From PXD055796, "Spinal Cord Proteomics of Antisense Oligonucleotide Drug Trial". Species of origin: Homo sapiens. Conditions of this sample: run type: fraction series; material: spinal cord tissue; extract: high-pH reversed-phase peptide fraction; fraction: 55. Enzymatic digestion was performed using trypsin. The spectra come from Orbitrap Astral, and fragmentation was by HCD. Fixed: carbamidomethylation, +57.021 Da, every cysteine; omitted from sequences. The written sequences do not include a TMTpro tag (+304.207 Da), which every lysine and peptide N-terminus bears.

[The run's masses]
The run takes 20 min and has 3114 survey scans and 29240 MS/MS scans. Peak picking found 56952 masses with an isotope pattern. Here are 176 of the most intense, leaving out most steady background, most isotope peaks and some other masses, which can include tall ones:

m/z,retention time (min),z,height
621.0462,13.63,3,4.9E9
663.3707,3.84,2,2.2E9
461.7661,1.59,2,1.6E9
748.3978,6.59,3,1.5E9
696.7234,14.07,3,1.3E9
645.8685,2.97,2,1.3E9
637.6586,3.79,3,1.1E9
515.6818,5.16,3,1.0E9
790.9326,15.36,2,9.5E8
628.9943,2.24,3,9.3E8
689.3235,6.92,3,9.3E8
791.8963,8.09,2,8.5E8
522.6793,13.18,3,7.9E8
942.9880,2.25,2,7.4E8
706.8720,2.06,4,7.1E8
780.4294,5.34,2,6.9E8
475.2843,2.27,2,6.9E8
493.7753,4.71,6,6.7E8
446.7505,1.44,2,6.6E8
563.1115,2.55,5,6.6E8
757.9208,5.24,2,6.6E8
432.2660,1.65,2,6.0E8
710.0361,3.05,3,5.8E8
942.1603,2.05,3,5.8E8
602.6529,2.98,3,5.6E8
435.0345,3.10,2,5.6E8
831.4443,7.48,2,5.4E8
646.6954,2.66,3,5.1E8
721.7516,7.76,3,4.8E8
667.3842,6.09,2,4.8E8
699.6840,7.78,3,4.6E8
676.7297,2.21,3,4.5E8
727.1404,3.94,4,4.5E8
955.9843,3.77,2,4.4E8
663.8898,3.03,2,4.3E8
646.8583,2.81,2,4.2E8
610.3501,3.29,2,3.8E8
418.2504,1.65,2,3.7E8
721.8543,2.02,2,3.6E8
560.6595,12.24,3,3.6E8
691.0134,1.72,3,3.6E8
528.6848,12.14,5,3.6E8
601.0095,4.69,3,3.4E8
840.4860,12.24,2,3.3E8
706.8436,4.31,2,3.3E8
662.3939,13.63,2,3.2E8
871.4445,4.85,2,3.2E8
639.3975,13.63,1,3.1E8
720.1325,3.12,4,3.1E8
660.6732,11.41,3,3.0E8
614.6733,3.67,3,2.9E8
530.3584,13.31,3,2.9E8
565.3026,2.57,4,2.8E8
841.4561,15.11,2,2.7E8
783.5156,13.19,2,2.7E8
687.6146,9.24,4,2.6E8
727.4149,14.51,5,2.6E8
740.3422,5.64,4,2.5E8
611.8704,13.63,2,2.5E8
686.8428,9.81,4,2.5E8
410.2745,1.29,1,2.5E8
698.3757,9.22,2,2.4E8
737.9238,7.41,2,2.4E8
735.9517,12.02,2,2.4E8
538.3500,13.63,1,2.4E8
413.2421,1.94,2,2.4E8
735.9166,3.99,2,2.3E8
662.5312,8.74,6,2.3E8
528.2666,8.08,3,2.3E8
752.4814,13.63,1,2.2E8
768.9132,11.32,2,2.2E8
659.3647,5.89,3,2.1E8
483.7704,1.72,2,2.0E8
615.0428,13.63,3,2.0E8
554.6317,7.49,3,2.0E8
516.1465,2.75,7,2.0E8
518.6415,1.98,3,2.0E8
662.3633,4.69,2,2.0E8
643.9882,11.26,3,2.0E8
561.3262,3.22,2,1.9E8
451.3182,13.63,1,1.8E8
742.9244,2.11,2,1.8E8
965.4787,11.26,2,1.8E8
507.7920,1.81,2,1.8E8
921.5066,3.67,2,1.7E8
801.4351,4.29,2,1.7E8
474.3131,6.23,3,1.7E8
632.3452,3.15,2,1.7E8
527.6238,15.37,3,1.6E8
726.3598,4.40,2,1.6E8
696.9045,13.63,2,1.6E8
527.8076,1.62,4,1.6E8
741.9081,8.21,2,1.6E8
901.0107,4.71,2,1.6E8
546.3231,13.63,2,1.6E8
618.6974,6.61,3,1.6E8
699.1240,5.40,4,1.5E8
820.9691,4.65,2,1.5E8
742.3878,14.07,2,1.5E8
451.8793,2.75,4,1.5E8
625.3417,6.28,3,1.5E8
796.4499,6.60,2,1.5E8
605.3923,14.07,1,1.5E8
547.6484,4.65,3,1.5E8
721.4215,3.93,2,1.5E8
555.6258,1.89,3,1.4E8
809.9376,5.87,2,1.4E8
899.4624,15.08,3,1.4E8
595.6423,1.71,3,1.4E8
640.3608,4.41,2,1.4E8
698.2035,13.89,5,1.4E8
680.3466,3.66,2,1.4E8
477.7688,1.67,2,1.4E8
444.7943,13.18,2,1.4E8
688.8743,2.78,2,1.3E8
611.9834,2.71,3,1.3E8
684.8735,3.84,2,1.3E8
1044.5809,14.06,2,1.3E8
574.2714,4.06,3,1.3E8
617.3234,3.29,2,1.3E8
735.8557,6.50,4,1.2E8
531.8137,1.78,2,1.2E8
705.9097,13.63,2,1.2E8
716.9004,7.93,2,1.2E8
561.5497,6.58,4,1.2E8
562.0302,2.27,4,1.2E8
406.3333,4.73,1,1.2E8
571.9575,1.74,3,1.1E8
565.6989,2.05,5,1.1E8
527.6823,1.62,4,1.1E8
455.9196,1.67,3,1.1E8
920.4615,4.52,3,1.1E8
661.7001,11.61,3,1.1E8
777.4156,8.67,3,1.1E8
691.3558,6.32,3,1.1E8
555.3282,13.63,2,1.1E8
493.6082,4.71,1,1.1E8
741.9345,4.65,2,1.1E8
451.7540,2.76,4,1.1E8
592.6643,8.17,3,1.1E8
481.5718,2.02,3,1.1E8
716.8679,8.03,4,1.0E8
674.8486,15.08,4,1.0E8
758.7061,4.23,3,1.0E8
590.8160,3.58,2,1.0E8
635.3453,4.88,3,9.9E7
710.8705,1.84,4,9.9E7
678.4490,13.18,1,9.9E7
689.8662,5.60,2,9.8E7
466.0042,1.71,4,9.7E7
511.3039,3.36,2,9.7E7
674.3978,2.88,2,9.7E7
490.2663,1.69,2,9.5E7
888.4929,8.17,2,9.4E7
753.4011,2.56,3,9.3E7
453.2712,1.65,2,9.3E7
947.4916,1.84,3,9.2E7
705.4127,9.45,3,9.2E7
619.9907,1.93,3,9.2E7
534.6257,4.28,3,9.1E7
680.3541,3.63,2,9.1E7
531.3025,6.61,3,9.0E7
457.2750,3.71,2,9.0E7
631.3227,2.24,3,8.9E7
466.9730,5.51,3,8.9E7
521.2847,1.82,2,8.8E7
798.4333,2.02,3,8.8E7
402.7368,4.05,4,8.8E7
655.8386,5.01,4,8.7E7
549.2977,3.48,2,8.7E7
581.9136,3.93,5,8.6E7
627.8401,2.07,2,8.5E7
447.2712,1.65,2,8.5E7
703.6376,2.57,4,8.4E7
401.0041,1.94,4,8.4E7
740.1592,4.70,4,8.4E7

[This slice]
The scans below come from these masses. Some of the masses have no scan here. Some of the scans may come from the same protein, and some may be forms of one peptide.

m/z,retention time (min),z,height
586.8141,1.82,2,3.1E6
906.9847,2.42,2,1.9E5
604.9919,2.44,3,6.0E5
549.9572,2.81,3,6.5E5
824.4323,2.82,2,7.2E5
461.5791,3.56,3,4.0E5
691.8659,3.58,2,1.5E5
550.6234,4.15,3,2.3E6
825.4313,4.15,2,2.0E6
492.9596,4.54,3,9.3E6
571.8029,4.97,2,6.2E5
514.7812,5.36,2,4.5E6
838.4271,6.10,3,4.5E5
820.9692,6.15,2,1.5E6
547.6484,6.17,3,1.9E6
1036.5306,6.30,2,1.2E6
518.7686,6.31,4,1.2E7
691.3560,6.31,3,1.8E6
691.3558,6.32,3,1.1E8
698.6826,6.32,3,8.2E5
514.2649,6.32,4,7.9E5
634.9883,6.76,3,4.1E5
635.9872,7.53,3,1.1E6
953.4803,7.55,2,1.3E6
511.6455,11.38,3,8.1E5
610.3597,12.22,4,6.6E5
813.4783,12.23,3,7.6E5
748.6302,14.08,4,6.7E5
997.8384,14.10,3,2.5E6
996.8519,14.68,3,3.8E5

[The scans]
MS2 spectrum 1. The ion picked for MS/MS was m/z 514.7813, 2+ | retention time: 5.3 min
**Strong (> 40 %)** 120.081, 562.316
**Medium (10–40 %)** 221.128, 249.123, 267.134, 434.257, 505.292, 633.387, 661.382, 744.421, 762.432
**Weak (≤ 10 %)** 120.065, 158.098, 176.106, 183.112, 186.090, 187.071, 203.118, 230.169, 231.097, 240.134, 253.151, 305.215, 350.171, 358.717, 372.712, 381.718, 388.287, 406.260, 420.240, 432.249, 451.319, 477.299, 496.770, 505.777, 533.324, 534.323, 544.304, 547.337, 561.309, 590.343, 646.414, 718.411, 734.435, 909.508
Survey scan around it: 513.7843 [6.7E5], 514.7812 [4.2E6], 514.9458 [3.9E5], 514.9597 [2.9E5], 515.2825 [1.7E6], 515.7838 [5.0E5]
Plausible peptides:
* EAGVTFT - 0.99
Matched peaks:
mz,ion
120.081,immonium F
562.316,b3
661.382,b4
249.123,y2-H2O
434.257,b1
762.432,b5
744.421,b5-H2O
633.387,a4
505.292,b2
267.134,y2
350.171,y3-H2O
120.065,y1
305.215,whole tag
406.260,a1
505.777,precursor-H2O++
734.435,a5
544.304,b3-H2O
477.299,a2
534.323,a3
909.508,b6

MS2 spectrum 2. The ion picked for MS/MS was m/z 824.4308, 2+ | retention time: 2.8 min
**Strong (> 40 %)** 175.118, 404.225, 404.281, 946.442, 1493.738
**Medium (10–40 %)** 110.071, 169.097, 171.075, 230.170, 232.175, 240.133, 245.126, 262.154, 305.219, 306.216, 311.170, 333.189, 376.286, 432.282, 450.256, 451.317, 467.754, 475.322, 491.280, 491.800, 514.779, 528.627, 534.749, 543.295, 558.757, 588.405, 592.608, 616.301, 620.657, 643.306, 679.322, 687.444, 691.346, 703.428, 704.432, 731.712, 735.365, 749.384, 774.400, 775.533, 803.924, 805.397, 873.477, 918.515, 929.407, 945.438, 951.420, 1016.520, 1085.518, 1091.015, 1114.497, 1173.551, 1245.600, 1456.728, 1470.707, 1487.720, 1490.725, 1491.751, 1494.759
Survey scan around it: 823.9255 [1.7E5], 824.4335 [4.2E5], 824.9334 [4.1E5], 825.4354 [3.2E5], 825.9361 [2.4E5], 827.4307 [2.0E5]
Plausible peptides:
* VAIDNTNPDAASR - 0.99
Matched peaks:
mz,ion
404.225,y4
404.281,b1
175.118,y1
945.438,y9
376.286,a1
1173.551,y11
703.428,b4
588.405,b3
616.301,y6
245.126,y2-NH3
262.154,y2
918.515,b6
1456.728,b12-NH3
475.322,b2
333.189,y3

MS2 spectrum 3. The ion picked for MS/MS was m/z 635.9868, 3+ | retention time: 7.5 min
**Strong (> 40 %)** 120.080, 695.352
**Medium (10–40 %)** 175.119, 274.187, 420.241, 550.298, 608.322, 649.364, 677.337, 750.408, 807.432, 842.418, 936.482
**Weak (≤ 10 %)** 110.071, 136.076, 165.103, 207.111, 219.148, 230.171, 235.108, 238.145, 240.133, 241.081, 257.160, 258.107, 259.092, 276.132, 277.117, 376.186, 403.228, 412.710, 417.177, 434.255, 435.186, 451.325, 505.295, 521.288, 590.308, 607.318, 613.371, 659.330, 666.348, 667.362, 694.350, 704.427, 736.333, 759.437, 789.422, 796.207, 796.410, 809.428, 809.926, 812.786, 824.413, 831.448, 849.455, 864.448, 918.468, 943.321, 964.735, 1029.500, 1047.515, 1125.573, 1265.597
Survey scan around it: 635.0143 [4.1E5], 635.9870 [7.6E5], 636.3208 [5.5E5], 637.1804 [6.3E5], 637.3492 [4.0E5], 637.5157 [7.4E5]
Plausible peptides:
* DTSSFQEGTVFEVR - 0.99
Matched peaks:
mz,ion
120.080,immonium F
695.352,b4
807.432,y7
677.337,b4-H2O
936.482,y8
420.241,b1
550.298,y4
608.322,b3
274.187,y2
649.364,y5
175.119,y1
842.418,b5
750.408,y6
824.413,b5-H2O
1047.515,y9-NH3
590.308,b3-H2O
918.468,y8-H2O
667.362,a4
207.111,int SF-CO
277.117,int FE
789.422,y7-H2O
276.132,int FQ
521.288,b2
403.228,y3
257.160,y2-NH3
258.107,int QE
235.108,int SF
376.186,int VFE

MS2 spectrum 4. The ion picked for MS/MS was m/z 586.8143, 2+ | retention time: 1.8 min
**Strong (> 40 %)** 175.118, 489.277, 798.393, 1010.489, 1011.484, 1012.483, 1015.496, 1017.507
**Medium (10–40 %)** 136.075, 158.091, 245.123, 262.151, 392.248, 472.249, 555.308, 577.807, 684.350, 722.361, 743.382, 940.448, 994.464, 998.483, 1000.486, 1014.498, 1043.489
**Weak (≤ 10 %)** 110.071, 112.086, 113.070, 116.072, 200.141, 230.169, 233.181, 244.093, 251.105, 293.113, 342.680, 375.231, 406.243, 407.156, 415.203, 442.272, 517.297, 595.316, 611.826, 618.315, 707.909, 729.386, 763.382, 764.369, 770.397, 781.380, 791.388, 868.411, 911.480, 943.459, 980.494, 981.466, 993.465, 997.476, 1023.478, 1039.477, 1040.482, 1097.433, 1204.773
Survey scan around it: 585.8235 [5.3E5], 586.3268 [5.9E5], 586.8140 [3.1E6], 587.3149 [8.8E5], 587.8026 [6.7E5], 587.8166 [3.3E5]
Plausible peptides:
* SYENLSR - 0.99
Matched peaks:
mz,ion
175.118,y1
798.393,b4
489.277,y4
158.091,y1-NH3
684.350,b3
136.075,immonium Y
555.308,b2
245.123,y2-NH3
472.249,y4-NH3
262.151,y2
392.248,b1
577.807,precursor-H2O++
112.086,immonium R-NH3
911.480,b5
407.156,int YEN
618.315,y5
980.494,b6-H2O
781.380,y6
375.231,y3
763.382,y6-H2O
770.397,a4

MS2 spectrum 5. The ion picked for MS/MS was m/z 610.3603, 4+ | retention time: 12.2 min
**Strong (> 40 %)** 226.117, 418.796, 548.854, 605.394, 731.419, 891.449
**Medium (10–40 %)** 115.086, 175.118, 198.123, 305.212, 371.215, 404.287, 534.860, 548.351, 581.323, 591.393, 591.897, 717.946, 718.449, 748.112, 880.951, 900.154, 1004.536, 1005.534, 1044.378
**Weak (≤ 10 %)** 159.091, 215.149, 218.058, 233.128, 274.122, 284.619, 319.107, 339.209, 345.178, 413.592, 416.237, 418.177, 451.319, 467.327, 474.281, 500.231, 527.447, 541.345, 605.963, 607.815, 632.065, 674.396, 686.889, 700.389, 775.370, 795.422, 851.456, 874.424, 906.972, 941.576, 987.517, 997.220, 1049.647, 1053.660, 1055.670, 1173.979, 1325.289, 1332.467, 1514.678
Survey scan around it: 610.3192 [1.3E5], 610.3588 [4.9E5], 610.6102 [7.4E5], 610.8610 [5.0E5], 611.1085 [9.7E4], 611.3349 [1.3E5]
Plausible peptides:
* VKPYLPQICGTVLWR - 0.99
Matched peaks:
mz,ion
605.394,b5++
418.796,b2++
548.854,b4++
226.117,int PQ
891.449,y7
731.419,y6
718.449,b7++ isotope
1005.534,y8 isotope
1004.536,y8
717.946,b7++
198.123,int PQ-CO
175.118,y1
404.287,b1
305.212,whole tag
418.177,int CGTV
159.091,immonium W
218.058,int CG
474.281,y3
674.396,y5
874.424,y7-NH3
319.107,int CGT
987.517,y8-NH3
274.122,int IC
467.327,b3++

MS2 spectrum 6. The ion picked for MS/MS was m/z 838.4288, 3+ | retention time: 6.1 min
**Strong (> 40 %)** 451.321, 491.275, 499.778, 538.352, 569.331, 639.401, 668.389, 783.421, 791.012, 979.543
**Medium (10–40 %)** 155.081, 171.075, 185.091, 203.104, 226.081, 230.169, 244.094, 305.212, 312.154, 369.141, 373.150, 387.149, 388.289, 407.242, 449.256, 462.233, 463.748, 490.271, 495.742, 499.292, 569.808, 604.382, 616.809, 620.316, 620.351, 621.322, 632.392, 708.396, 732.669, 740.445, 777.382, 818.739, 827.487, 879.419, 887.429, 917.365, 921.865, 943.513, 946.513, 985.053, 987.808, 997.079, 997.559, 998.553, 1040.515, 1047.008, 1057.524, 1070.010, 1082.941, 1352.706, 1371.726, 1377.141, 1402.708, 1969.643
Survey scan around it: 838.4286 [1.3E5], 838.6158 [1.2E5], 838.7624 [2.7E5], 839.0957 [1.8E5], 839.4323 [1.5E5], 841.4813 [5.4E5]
Plausible peptides:
* TYVDLTNEETTDSTTSK - 0.99
Matched peaks:
mz,ion
451.321,y1
783.421,b4
639.401,y3
538.352,y2
569.331,b2
668.389,b3
979.543,b6-H2O
997.559,b6
827.487,y5
740.445,y4
305.212,whole tag
1402.708,y10

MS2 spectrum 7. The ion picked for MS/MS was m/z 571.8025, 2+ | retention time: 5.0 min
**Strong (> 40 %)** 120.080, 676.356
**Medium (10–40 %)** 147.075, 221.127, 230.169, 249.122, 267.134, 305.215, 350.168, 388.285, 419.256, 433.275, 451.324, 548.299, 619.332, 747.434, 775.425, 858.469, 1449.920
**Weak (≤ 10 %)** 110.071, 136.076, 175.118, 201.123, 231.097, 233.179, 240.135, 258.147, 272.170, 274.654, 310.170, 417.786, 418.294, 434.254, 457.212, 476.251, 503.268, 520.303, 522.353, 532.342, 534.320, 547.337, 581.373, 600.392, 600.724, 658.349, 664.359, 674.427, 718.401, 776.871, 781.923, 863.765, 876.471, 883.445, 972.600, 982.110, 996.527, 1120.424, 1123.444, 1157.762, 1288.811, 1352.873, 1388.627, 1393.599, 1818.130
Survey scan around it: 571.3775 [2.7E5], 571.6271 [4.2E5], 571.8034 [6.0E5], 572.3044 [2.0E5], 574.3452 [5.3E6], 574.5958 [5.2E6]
Against scan 1, the neutral mass is about 114.04 Da heavier. Shared peaks include that scan's y2. Moved by the same mass: that scan's b1 to 548.299 (b2 here), b2 to 619.332 (b3 here), b3 to 676.356 (b4 here), b4 to 775.425 (b5 here), b5 to 876.471 (b6 here).
Plausible peptides:
* NEAGVTFT - 0.99
Matched peaks:
mz,ion
676.356,b4
120.080,immonium F
775.425,b5
249.122,y2-H2O
548.299,b2
858.469,b6-H2O
747.434,a5
305.215,whole tag
619.332,b3
419.256,b1
267.134,y2
350.168,y3-H2O
876.471,b6
520.303,a2
201.123,int VT
658.349,b4-H2O

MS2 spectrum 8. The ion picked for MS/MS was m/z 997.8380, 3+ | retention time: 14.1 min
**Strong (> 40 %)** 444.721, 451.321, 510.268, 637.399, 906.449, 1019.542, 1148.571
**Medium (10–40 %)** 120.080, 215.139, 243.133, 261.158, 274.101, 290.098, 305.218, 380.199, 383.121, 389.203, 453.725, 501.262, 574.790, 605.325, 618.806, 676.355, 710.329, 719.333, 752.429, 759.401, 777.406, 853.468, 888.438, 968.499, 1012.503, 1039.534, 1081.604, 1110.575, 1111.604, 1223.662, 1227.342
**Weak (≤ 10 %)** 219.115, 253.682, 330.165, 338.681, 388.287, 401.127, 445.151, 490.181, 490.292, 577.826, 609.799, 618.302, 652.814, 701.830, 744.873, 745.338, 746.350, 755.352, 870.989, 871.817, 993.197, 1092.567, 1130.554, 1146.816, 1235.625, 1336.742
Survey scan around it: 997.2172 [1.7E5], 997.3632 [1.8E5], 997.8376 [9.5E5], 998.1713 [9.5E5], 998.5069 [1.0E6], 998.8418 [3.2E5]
Plausible peptides:
* GQDATELESSDAFLLAADTDWK - 0.99
Matched peaks:
mz,ion
906.449,b6
637.399,y2
1019.542,b7
451.321,y1
1148.571,b8
777.406,b5
968.499,y5
853.468,y4
243.133,int EL
605.325,b3
290.098,int SSD
120.080,immonium F
676.355,b4
752.429,y3
759.401,b5-H2O
274.101,int SDA
888.438,b6-H2O
1110.575,y7
1039.534,y6
261.158,int FL
1223.662,y8
215.139,int EL-CO
1336.742,y9
219.115,int AF
490.292,b2
1092.567,y7-H2O
1235.625,b9
330.165,int LES
1130.554,b8-H2O

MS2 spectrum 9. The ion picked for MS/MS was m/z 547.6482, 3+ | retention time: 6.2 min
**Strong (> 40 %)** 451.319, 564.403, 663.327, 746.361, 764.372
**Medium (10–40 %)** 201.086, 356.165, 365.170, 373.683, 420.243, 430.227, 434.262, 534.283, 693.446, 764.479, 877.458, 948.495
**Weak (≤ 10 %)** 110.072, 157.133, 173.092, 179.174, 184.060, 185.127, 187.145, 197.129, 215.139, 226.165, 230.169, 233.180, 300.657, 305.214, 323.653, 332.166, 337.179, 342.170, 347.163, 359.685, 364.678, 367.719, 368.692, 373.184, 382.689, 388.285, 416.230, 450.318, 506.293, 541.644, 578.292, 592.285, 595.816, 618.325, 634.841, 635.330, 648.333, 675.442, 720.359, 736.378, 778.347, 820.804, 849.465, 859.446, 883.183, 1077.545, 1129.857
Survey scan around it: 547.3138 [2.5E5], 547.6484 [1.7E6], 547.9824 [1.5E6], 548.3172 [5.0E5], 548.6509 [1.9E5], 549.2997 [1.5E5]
Plausible peptides:
* DNETLAELK - 0.99
Matched peaks:
mz,ion
451.319,y1
764.372,b4
746.361,b4-H2O
663.327,b3
564.403,y2
693.446,y3
764.479,y4
534.283,b2
877.458,b5
201.086,int AE
420.243,b1
948.495,b6
173.092,int AE-CO
859.446,b5-H2O
305.214,whole tag
215.139,int TL
185.127,int LA
1077.545,b7
675.442,y3-H2O
736.378,a4
541.644,precursor-H2O+++
197.129,int TL-H2O
635.330,a3
849.465,a5
226.165,y1++
157.133,int LA-CO
506.293,a2
187.145,int TL-CO

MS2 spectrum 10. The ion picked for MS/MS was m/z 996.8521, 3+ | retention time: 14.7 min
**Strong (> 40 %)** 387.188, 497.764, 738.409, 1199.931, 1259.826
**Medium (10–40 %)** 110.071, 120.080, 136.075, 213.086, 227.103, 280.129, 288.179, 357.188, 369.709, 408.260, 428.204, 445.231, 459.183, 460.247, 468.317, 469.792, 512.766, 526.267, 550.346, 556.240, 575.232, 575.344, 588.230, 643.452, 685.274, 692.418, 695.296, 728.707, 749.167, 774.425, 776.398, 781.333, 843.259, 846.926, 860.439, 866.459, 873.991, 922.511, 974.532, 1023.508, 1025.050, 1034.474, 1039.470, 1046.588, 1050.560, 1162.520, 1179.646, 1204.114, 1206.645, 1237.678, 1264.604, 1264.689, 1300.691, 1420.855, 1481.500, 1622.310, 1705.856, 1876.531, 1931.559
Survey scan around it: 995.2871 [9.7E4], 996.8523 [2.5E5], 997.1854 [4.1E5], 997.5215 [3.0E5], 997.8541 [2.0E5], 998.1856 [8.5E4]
Plausible peptides:
* QAAYQAGLASPENSEQLIIALEPEAA - 0.60
* something else - 0.40
Matched peaks:
mz,ion
387.188,y4
738.409,b4
866.459,b5
136.075,immonium Y
575.344,b3
1705.856,y16-H2O

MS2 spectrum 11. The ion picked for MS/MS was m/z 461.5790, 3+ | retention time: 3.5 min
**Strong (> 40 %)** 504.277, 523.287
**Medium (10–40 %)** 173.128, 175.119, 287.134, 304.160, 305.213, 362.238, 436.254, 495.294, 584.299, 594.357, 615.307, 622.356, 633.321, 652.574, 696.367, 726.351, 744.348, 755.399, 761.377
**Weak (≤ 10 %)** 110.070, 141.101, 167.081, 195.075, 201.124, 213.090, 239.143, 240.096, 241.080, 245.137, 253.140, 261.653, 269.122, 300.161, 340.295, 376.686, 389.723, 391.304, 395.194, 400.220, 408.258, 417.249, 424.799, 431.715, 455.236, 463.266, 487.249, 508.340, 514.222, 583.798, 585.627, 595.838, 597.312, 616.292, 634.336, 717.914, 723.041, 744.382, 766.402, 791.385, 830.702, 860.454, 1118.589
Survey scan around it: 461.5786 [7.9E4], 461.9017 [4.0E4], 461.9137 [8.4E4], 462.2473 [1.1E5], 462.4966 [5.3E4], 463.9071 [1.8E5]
Plausible peptides:
* MSVQESLER - 0.99
Matched peaks:
mz,ion
523.287,b2
504.277,y4
761.377,y6
744.348,y6-NH3
633.321,y5
175.119,y1
436.254,b1
495.294,a2
615.307,y5-H2O
622.356,b3
305.213,whole tag
287.134,y2-NH3
594.357,a3
304.160,y2
173.128,int SL-CO
487.249,y4-NH3
616.292,y5-NH3
408.258,a1
417.249,y3
400.220,y3-NH3
201.124,int SL
860.454,y7

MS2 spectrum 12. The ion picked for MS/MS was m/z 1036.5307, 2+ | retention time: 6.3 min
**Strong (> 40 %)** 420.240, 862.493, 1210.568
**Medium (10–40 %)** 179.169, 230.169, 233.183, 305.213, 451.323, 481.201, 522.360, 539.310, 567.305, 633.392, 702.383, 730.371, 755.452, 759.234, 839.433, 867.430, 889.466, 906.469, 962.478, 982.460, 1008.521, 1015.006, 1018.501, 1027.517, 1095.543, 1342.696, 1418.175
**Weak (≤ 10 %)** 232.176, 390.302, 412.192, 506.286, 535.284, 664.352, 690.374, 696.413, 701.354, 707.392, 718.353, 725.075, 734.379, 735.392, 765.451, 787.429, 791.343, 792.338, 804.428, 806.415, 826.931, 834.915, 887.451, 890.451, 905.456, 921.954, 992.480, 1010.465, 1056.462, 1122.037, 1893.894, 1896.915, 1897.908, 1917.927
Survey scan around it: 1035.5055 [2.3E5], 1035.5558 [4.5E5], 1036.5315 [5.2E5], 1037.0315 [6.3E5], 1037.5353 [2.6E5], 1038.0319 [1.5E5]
Plausible peptides:
* DFYHDLDPNEAK - 0.99
Matched peaks:
mz,ion
862.493,y5
420.240,b1
1210.568,b7
702.383,a3
982.460,b5
730.371,b3
867.430,b4
539.310,a2
839.433,a4
1342.696,y9
305.213,whole tag
567.305,b2
522.360,y2
451.323,y1
481.201,int HDLD
1027.517,precursor-H2O++
633.392,y3-H2O
1095.543,b6
826.931,y11++
765.451,y4

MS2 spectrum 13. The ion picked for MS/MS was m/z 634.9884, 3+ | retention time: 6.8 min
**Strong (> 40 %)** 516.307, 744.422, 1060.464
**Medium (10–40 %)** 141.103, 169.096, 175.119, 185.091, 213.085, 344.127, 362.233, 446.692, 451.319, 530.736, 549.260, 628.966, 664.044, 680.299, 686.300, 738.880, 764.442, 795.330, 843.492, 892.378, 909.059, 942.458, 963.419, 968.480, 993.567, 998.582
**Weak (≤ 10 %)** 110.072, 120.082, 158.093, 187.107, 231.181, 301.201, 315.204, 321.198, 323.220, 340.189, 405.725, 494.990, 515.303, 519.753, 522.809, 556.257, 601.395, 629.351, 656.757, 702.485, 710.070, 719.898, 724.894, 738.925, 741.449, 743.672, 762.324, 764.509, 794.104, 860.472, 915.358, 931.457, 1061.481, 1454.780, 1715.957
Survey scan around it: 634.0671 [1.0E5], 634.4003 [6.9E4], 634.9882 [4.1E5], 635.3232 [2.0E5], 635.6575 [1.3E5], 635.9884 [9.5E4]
Plausible peptides:
* GPGIDVPAPDMSTGER - 0.99
Matched peaks:
mz,ion
744.422,b5
1060.464,y10
516.307,b3
892.378,y8
843.492,b6
549.260,y5
169.096,int PA
362.233,b1
963.419,y9
175.119,y1
680.299,y6
993.567,b8-H2O
141.103,int PA-CO
530.736,y10++
446.692,y8++
213.085,int PD
795.330,y7
185.091,int PD-CO
344.127,int PDM
158.093,y1-NH3

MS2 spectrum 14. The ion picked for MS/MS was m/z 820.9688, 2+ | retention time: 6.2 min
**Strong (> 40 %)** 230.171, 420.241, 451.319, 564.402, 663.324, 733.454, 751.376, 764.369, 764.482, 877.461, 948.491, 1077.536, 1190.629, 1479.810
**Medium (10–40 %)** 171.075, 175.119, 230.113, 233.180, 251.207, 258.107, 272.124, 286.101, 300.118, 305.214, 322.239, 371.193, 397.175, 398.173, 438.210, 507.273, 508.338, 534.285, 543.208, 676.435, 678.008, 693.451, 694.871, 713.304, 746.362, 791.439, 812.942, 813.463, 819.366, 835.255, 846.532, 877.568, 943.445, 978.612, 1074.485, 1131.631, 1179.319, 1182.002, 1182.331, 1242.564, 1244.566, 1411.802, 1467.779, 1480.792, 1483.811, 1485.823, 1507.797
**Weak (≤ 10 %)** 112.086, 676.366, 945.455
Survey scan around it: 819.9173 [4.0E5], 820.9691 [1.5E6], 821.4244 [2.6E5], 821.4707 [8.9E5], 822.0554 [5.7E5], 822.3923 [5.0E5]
Same neutral mass as scan 9, at another charge and at about the same time. Recurring here: scan 9's b4, b5, b6, b7, y1, y2, y3 and y4.
Plausible peptides:
* DNETLAELK - 0.99
Matched peaks:
mz,ion
451.319,y1
1077.536,b7
877.461,b5
420.241,b1
764.482,y4
764.369,b4
663.324,b3
564.402,y2
948.491,b6
1190.629,b8
693.451,y3
305.214,whole tag
746.362,b4-H2O
877.568,y5
978.612,y6
534.285,b2

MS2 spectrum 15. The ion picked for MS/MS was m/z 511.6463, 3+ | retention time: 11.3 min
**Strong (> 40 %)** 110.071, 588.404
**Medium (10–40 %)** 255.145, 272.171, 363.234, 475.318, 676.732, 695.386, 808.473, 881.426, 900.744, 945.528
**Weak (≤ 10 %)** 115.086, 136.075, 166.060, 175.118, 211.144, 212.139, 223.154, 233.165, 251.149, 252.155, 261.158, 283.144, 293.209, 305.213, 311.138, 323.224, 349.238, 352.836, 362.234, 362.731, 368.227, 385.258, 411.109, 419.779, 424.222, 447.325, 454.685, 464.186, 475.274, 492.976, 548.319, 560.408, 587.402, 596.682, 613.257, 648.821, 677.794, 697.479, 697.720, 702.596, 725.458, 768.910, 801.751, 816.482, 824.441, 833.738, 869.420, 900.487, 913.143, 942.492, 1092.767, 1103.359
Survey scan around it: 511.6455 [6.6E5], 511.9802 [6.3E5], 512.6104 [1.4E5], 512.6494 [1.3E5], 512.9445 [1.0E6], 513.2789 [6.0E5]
Plausible peptides:
* GLLHIFYIPR - 0.99
Matched peaks:
mz,ion
110.071,immonium H
588.404,b3
475.318,b2
363.234,b4++
695.386,y5
808.473,y6
255.145,y2-NH3
272.171,y2
945.528,y7
548.319,y4
311.138,int FY
419.779,b5++
362.234,b1
447.325,a2
560.408,a3
175.118,y1
261.158,int IF
223.154,int LH-CO
385.258,y3
424.222,int IFY
368.227,y3-NH3
725.458,b4
305.213,whole tag
251.149,int LH
283.144,int FY-CO
136.075,immonium Y
211.144,int IP
233.165,int IF-CO

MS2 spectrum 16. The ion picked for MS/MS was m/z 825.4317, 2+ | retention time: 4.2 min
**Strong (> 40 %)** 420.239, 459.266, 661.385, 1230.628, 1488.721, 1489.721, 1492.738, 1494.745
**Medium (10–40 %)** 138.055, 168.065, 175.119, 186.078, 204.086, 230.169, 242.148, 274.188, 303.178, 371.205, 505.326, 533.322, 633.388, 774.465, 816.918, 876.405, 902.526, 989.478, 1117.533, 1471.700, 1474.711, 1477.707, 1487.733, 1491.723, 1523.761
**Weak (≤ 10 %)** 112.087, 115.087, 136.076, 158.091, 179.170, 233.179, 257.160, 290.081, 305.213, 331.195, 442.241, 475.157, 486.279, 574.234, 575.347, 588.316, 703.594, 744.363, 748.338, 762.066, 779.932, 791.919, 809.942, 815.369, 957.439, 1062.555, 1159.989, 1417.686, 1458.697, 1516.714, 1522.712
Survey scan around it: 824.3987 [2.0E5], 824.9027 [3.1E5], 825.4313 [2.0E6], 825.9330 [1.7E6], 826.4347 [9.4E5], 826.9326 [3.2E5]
Plausible peptides:
* DLQLQCEANVR - 0.99
Matched peaks:
mz,ion
1230.628,y10
661.385,b3
420.239,b1
459.266,y4
175.119,y1
989.478,y8
876.405,y7
774.465,b4
533.322,b2
1117.533,y9
633.388,a3
371.205,y3-NH3
242.148,int LQ
902.526,b5
274.188,y2
816.918,precursor-NH3++
505.326,a2
158.091,y1-NH3
290.081,int CE
442.241,y4-NH3
588.316,y5
748.338,y6
1062.555,b6
257.160,y2-NH3
1458.697,b10-NH3
112.087,immonium R-NH3
305.213,whole tag
475.157,int CEAN

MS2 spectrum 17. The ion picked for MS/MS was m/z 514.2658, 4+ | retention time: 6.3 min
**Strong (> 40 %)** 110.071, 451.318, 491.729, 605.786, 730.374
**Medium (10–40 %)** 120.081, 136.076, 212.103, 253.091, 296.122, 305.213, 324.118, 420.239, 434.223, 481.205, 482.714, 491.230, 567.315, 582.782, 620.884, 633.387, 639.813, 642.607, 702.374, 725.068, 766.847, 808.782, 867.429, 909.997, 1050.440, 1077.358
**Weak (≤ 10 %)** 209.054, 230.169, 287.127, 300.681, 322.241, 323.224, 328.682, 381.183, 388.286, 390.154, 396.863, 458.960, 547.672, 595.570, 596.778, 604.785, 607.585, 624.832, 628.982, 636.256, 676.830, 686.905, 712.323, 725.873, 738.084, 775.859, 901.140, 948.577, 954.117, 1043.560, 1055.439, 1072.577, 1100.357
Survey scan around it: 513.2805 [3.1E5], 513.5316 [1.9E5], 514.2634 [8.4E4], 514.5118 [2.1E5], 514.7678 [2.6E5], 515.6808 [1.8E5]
Compared with scan 12, this peptide measures about 18.01 Da lighter. Shared peaks include that scan's b1, b2, b3, b4 and y1.
Plausible peptides:
* DFYHDLDPNE(-h2o)AK - 0.70
* DFYHDLD(-h2o)PNEAK - 0.15
* something else - 0.15
Matched peaks under the best match:
mz,ion
451.318,y1
110.071,immonium H
605.786,b7++
491.729,b5++
730.374,b3
420.239,b1
567.315,b2
305.213,whole tag
702.374,a3
434.223,b4++
253.091,int HD
481.205,int HDLD
120.081,immonium F
633.387,y3
766.847,b10++
136.076,immonium Y
867.429,b4
212.103,int PN
596.778,b7-H2O++
1072.577,y7

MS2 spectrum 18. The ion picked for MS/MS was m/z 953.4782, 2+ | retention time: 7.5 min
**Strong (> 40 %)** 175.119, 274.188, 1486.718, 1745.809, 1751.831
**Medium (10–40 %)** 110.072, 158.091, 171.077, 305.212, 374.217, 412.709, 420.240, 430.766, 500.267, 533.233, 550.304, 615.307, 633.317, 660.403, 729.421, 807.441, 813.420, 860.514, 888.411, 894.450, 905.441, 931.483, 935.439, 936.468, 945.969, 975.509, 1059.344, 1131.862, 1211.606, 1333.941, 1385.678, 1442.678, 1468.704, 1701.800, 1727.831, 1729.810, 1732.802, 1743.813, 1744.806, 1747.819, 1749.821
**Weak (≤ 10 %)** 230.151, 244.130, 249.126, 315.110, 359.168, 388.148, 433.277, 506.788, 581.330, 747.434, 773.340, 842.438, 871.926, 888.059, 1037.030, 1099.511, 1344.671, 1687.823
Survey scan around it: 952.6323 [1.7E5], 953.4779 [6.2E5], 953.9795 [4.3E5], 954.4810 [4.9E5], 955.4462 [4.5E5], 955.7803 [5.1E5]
The same neutral mass as scan 3, at another charge and at about the same time. Shared peaks include that scan's b1, y1, y2, y4, y7 and y8.
Plausible peptides:
* DTSSFQEGTVFEVR - 0.99
Matched peaks:
mz,ion
1486.718,y13
274.188,y2
175.119,y1
807.441,y7
1211.606,y10
420.240,b1
936.468,y8
158.091,y1-NH3
550.304,y4
1385.678,y12
1468.704,y13-H2O
842.438,b5
1099.511,b7

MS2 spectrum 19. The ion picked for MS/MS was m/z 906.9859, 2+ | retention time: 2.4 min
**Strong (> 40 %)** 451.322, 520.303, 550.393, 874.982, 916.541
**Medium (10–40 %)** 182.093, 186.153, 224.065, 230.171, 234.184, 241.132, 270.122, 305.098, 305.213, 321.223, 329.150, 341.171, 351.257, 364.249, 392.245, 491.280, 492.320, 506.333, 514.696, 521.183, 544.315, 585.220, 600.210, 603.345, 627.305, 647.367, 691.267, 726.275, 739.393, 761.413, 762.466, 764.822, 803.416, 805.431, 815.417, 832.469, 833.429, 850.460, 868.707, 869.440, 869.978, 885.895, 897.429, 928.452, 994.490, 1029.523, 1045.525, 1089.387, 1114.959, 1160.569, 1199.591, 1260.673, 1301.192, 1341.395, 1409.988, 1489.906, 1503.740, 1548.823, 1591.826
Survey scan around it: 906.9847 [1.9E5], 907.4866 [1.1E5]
Plausible peptides:
* SQM(ox)TEPGPDVK - 0.99
Matched peaks:
mz,ion
550.393,y2
874.982,precursor-CH4SO++
916.541,y6
451.322,y1
520.303,b2
869.440,a5
392.245,b1
1199.591,b9-CH4SO
897.429,b5
305.213,whole tag
762.466,y4
603.345,b3-CH4SO
833.429,b5-CH4SO
994.490,b6
364.249,a1

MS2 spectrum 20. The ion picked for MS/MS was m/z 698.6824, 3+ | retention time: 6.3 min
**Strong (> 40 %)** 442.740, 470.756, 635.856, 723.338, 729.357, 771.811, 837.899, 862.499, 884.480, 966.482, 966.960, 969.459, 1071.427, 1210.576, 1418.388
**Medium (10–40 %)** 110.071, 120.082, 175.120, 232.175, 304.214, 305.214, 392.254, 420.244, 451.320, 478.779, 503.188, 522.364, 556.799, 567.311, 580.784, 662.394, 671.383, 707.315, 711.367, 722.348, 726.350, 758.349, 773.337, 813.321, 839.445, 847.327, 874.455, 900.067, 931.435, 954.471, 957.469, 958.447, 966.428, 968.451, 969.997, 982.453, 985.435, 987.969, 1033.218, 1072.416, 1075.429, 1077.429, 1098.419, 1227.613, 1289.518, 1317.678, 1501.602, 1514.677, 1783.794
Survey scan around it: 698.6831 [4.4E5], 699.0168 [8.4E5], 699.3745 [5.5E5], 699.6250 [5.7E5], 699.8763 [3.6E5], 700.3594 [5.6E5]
Relative to scan 12, the neutral mass is about 21.98 Da heavier. Recurring here: that scan's b1, b2, b5, b7, y1 and y2. Moved by the same mass: that scan's y5 to 884.480.
Plausible peptides:
* DFYHDLDPNEAK with a sodium ion in place of a proton (+21.982 Da) (unlocalised) - 0.90
Matched peaks:
mz,ion
442.740,y5++
837.899,y11++
1210.576,b7
884.480,y5
556.799,y7++
954.471,a5
982.453,b5
305.214,whole tag
110.071,immonium H
120.082,immonium F
522.364,y2
451.320,y1
392.254,a1
567.311,b2
420.244,b1
1227.613,y8

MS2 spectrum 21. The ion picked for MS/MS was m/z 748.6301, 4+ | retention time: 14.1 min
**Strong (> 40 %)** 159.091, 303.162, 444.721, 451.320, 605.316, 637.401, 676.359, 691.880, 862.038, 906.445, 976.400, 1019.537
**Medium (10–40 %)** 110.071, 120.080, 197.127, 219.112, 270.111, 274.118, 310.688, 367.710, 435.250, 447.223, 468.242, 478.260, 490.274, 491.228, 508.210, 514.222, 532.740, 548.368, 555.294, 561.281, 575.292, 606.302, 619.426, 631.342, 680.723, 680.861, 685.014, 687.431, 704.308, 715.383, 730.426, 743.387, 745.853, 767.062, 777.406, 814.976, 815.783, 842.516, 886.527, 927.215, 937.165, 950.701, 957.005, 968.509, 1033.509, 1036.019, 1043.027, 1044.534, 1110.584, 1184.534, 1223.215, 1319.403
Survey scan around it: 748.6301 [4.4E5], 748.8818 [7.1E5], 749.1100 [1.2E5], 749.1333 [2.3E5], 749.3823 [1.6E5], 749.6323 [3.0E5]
The same neutral mass as scan 8, in a different charge state and at about the same time. Recurring here: scan 8's b4, b5, b6, b7, y1, y2, y5 and y7.
Plausible peptides:
* GQDATELESSDAFLLAADTDWK - 0.90
Matched peaks:
mz,ion
451.320,y1
605.316,b3
637.401,y2
906.445,b6
159.091,immonium W
676.359,b4
1019.537,b7
120.080,immonium F
777.406,b5
968.509,y5
367.710,y3-H2O++
1110.584,y7
447.223,int DAFL
310.688,y2-NH3++

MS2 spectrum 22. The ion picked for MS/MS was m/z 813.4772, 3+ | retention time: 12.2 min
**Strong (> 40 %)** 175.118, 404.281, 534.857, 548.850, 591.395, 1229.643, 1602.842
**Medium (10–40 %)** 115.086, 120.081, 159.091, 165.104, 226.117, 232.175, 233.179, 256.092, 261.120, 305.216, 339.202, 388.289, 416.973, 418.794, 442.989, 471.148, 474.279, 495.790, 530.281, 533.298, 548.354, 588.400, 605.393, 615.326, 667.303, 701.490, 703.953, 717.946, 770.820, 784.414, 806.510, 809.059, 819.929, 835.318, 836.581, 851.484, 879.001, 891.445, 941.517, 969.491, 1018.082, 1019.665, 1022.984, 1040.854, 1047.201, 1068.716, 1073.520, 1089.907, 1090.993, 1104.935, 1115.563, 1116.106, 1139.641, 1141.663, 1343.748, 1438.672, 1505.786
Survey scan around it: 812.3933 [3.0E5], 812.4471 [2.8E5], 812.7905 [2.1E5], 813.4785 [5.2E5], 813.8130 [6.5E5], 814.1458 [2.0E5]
Same neutral mass as scan 5, in a different charge state and at about the same time. Shared peaks include that scan's b1, b2++, b4++, b5++, b7++, y1, y3 and y7.
Plausible peptides:
* VKPYLPQICGTVLWR - 0.99
Matched peaks:
mz,ion
1229.643,y10
548.850,b4++
404.281,b1
1602.842,y13
175.118,y1
605.393,b5++
418.794,b2++
717.946,b7++
836.581,b2
226.117,int PQ
1018.082,y14++
891.445,y7
615.326,y10++
159.091,immonium W
261.120,int PY
339.202,int LPQ
474.279,y3
1115.563,y9-NH3
1505.786,y12
806.510,int KPYL

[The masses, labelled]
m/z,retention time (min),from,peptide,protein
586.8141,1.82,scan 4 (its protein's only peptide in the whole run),SYENLSR,FBXO30 (rests on one peptide)
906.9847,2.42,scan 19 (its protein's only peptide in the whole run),SQM(ox)TEPGPDVK,IMPACT (rests on one peptide)
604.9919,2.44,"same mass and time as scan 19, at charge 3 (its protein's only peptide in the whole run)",SQM(ox)TEPGPDVK,IMPACT (rests on one peptide)
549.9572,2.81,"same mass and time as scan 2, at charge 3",VAIDNTNPDAASR,PNKP
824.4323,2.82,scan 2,VAIDNTNPDAASR,PNKP
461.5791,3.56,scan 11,MSVQESLER,GLUD1
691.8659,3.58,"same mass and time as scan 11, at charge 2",MSVQESLER,GLUD1
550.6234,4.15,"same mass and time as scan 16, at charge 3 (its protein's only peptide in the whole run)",DLQLQCEANVR,SLK (rests on one peptide)
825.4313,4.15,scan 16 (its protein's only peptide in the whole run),DLQLQCEANVR,SLK (rests on one peptide)
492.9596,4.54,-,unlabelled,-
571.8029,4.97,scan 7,NEAGVTFT,GLUD1
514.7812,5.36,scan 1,EAGVTFT,GLUD1 (or a close relative)
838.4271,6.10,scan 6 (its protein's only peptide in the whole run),TYVDLTNEETTDSTTSK,TDP2 (rests on one peptide)
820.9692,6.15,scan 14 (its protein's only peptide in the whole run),DNETLAELK,TMOD3 (rests on one peptide)
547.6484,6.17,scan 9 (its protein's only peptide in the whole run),DNETLAELK,TMOD3 (rests on one peptide)
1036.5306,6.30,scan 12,DFYHDLDPNEAK,HSPA12A
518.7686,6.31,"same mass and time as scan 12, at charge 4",DFYHDLDPNEAK,HSPA12A
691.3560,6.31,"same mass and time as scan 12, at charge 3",DFYHDLDPNEAK,HSPA12A
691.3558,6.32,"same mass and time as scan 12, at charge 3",DFYHDLDPNEAK,HSPA12A
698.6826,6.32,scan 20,"DFYHDLDPNEAK and a sodium ion in place of a proton (+21.982 Da), position not fixed by the fragments",HSPA12A
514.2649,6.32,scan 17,DFYHDLDPNE(-h2o)AK (site uncertain),HSPA12A
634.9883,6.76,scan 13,GPGIDVPAPDMSTGER,GLUD1
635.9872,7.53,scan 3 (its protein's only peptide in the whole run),DTSSFQEGTVFEVR,SH3PXD2B (rests on one peptide)
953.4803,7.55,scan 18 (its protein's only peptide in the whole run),DTSSFQEGTVFEVR,SH3PXD2B (rests on one peptide)
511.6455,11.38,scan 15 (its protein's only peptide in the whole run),GLLHIFYIPR,LY96 (rests on one peptide)
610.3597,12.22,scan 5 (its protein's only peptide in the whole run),VKPYLPQICGTVLWR,SF3B1 (rests on one peptide)
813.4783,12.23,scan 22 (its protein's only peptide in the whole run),VKPYLPQICGTVLWR,SF3B1 (rests on one peptide)
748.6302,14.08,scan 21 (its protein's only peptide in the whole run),GQDATELESSDAFLLAADTDWK,NDRG4 (or a close relative) (rests on one peptide)
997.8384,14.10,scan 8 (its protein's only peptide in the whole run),GQDATELESSDAFLLAADTDWK,NDRG4 (or a close relative) (rests on one peptide)
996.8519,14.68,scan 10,QAAYQAGLASPENSEQLIIALEPEAA (uncertain),"HSPA12A, if the peptide is right"

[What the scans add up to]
- Scans 1, 7, 11 and 13: 4 peptides of Glutamate dehydrogenase 1, mitochondrial (GLUD1, P00367). These scans cover residues 216-231, 468-476 and 551-558 of its 558 residues. 1 of the peptides could also come from a close relative.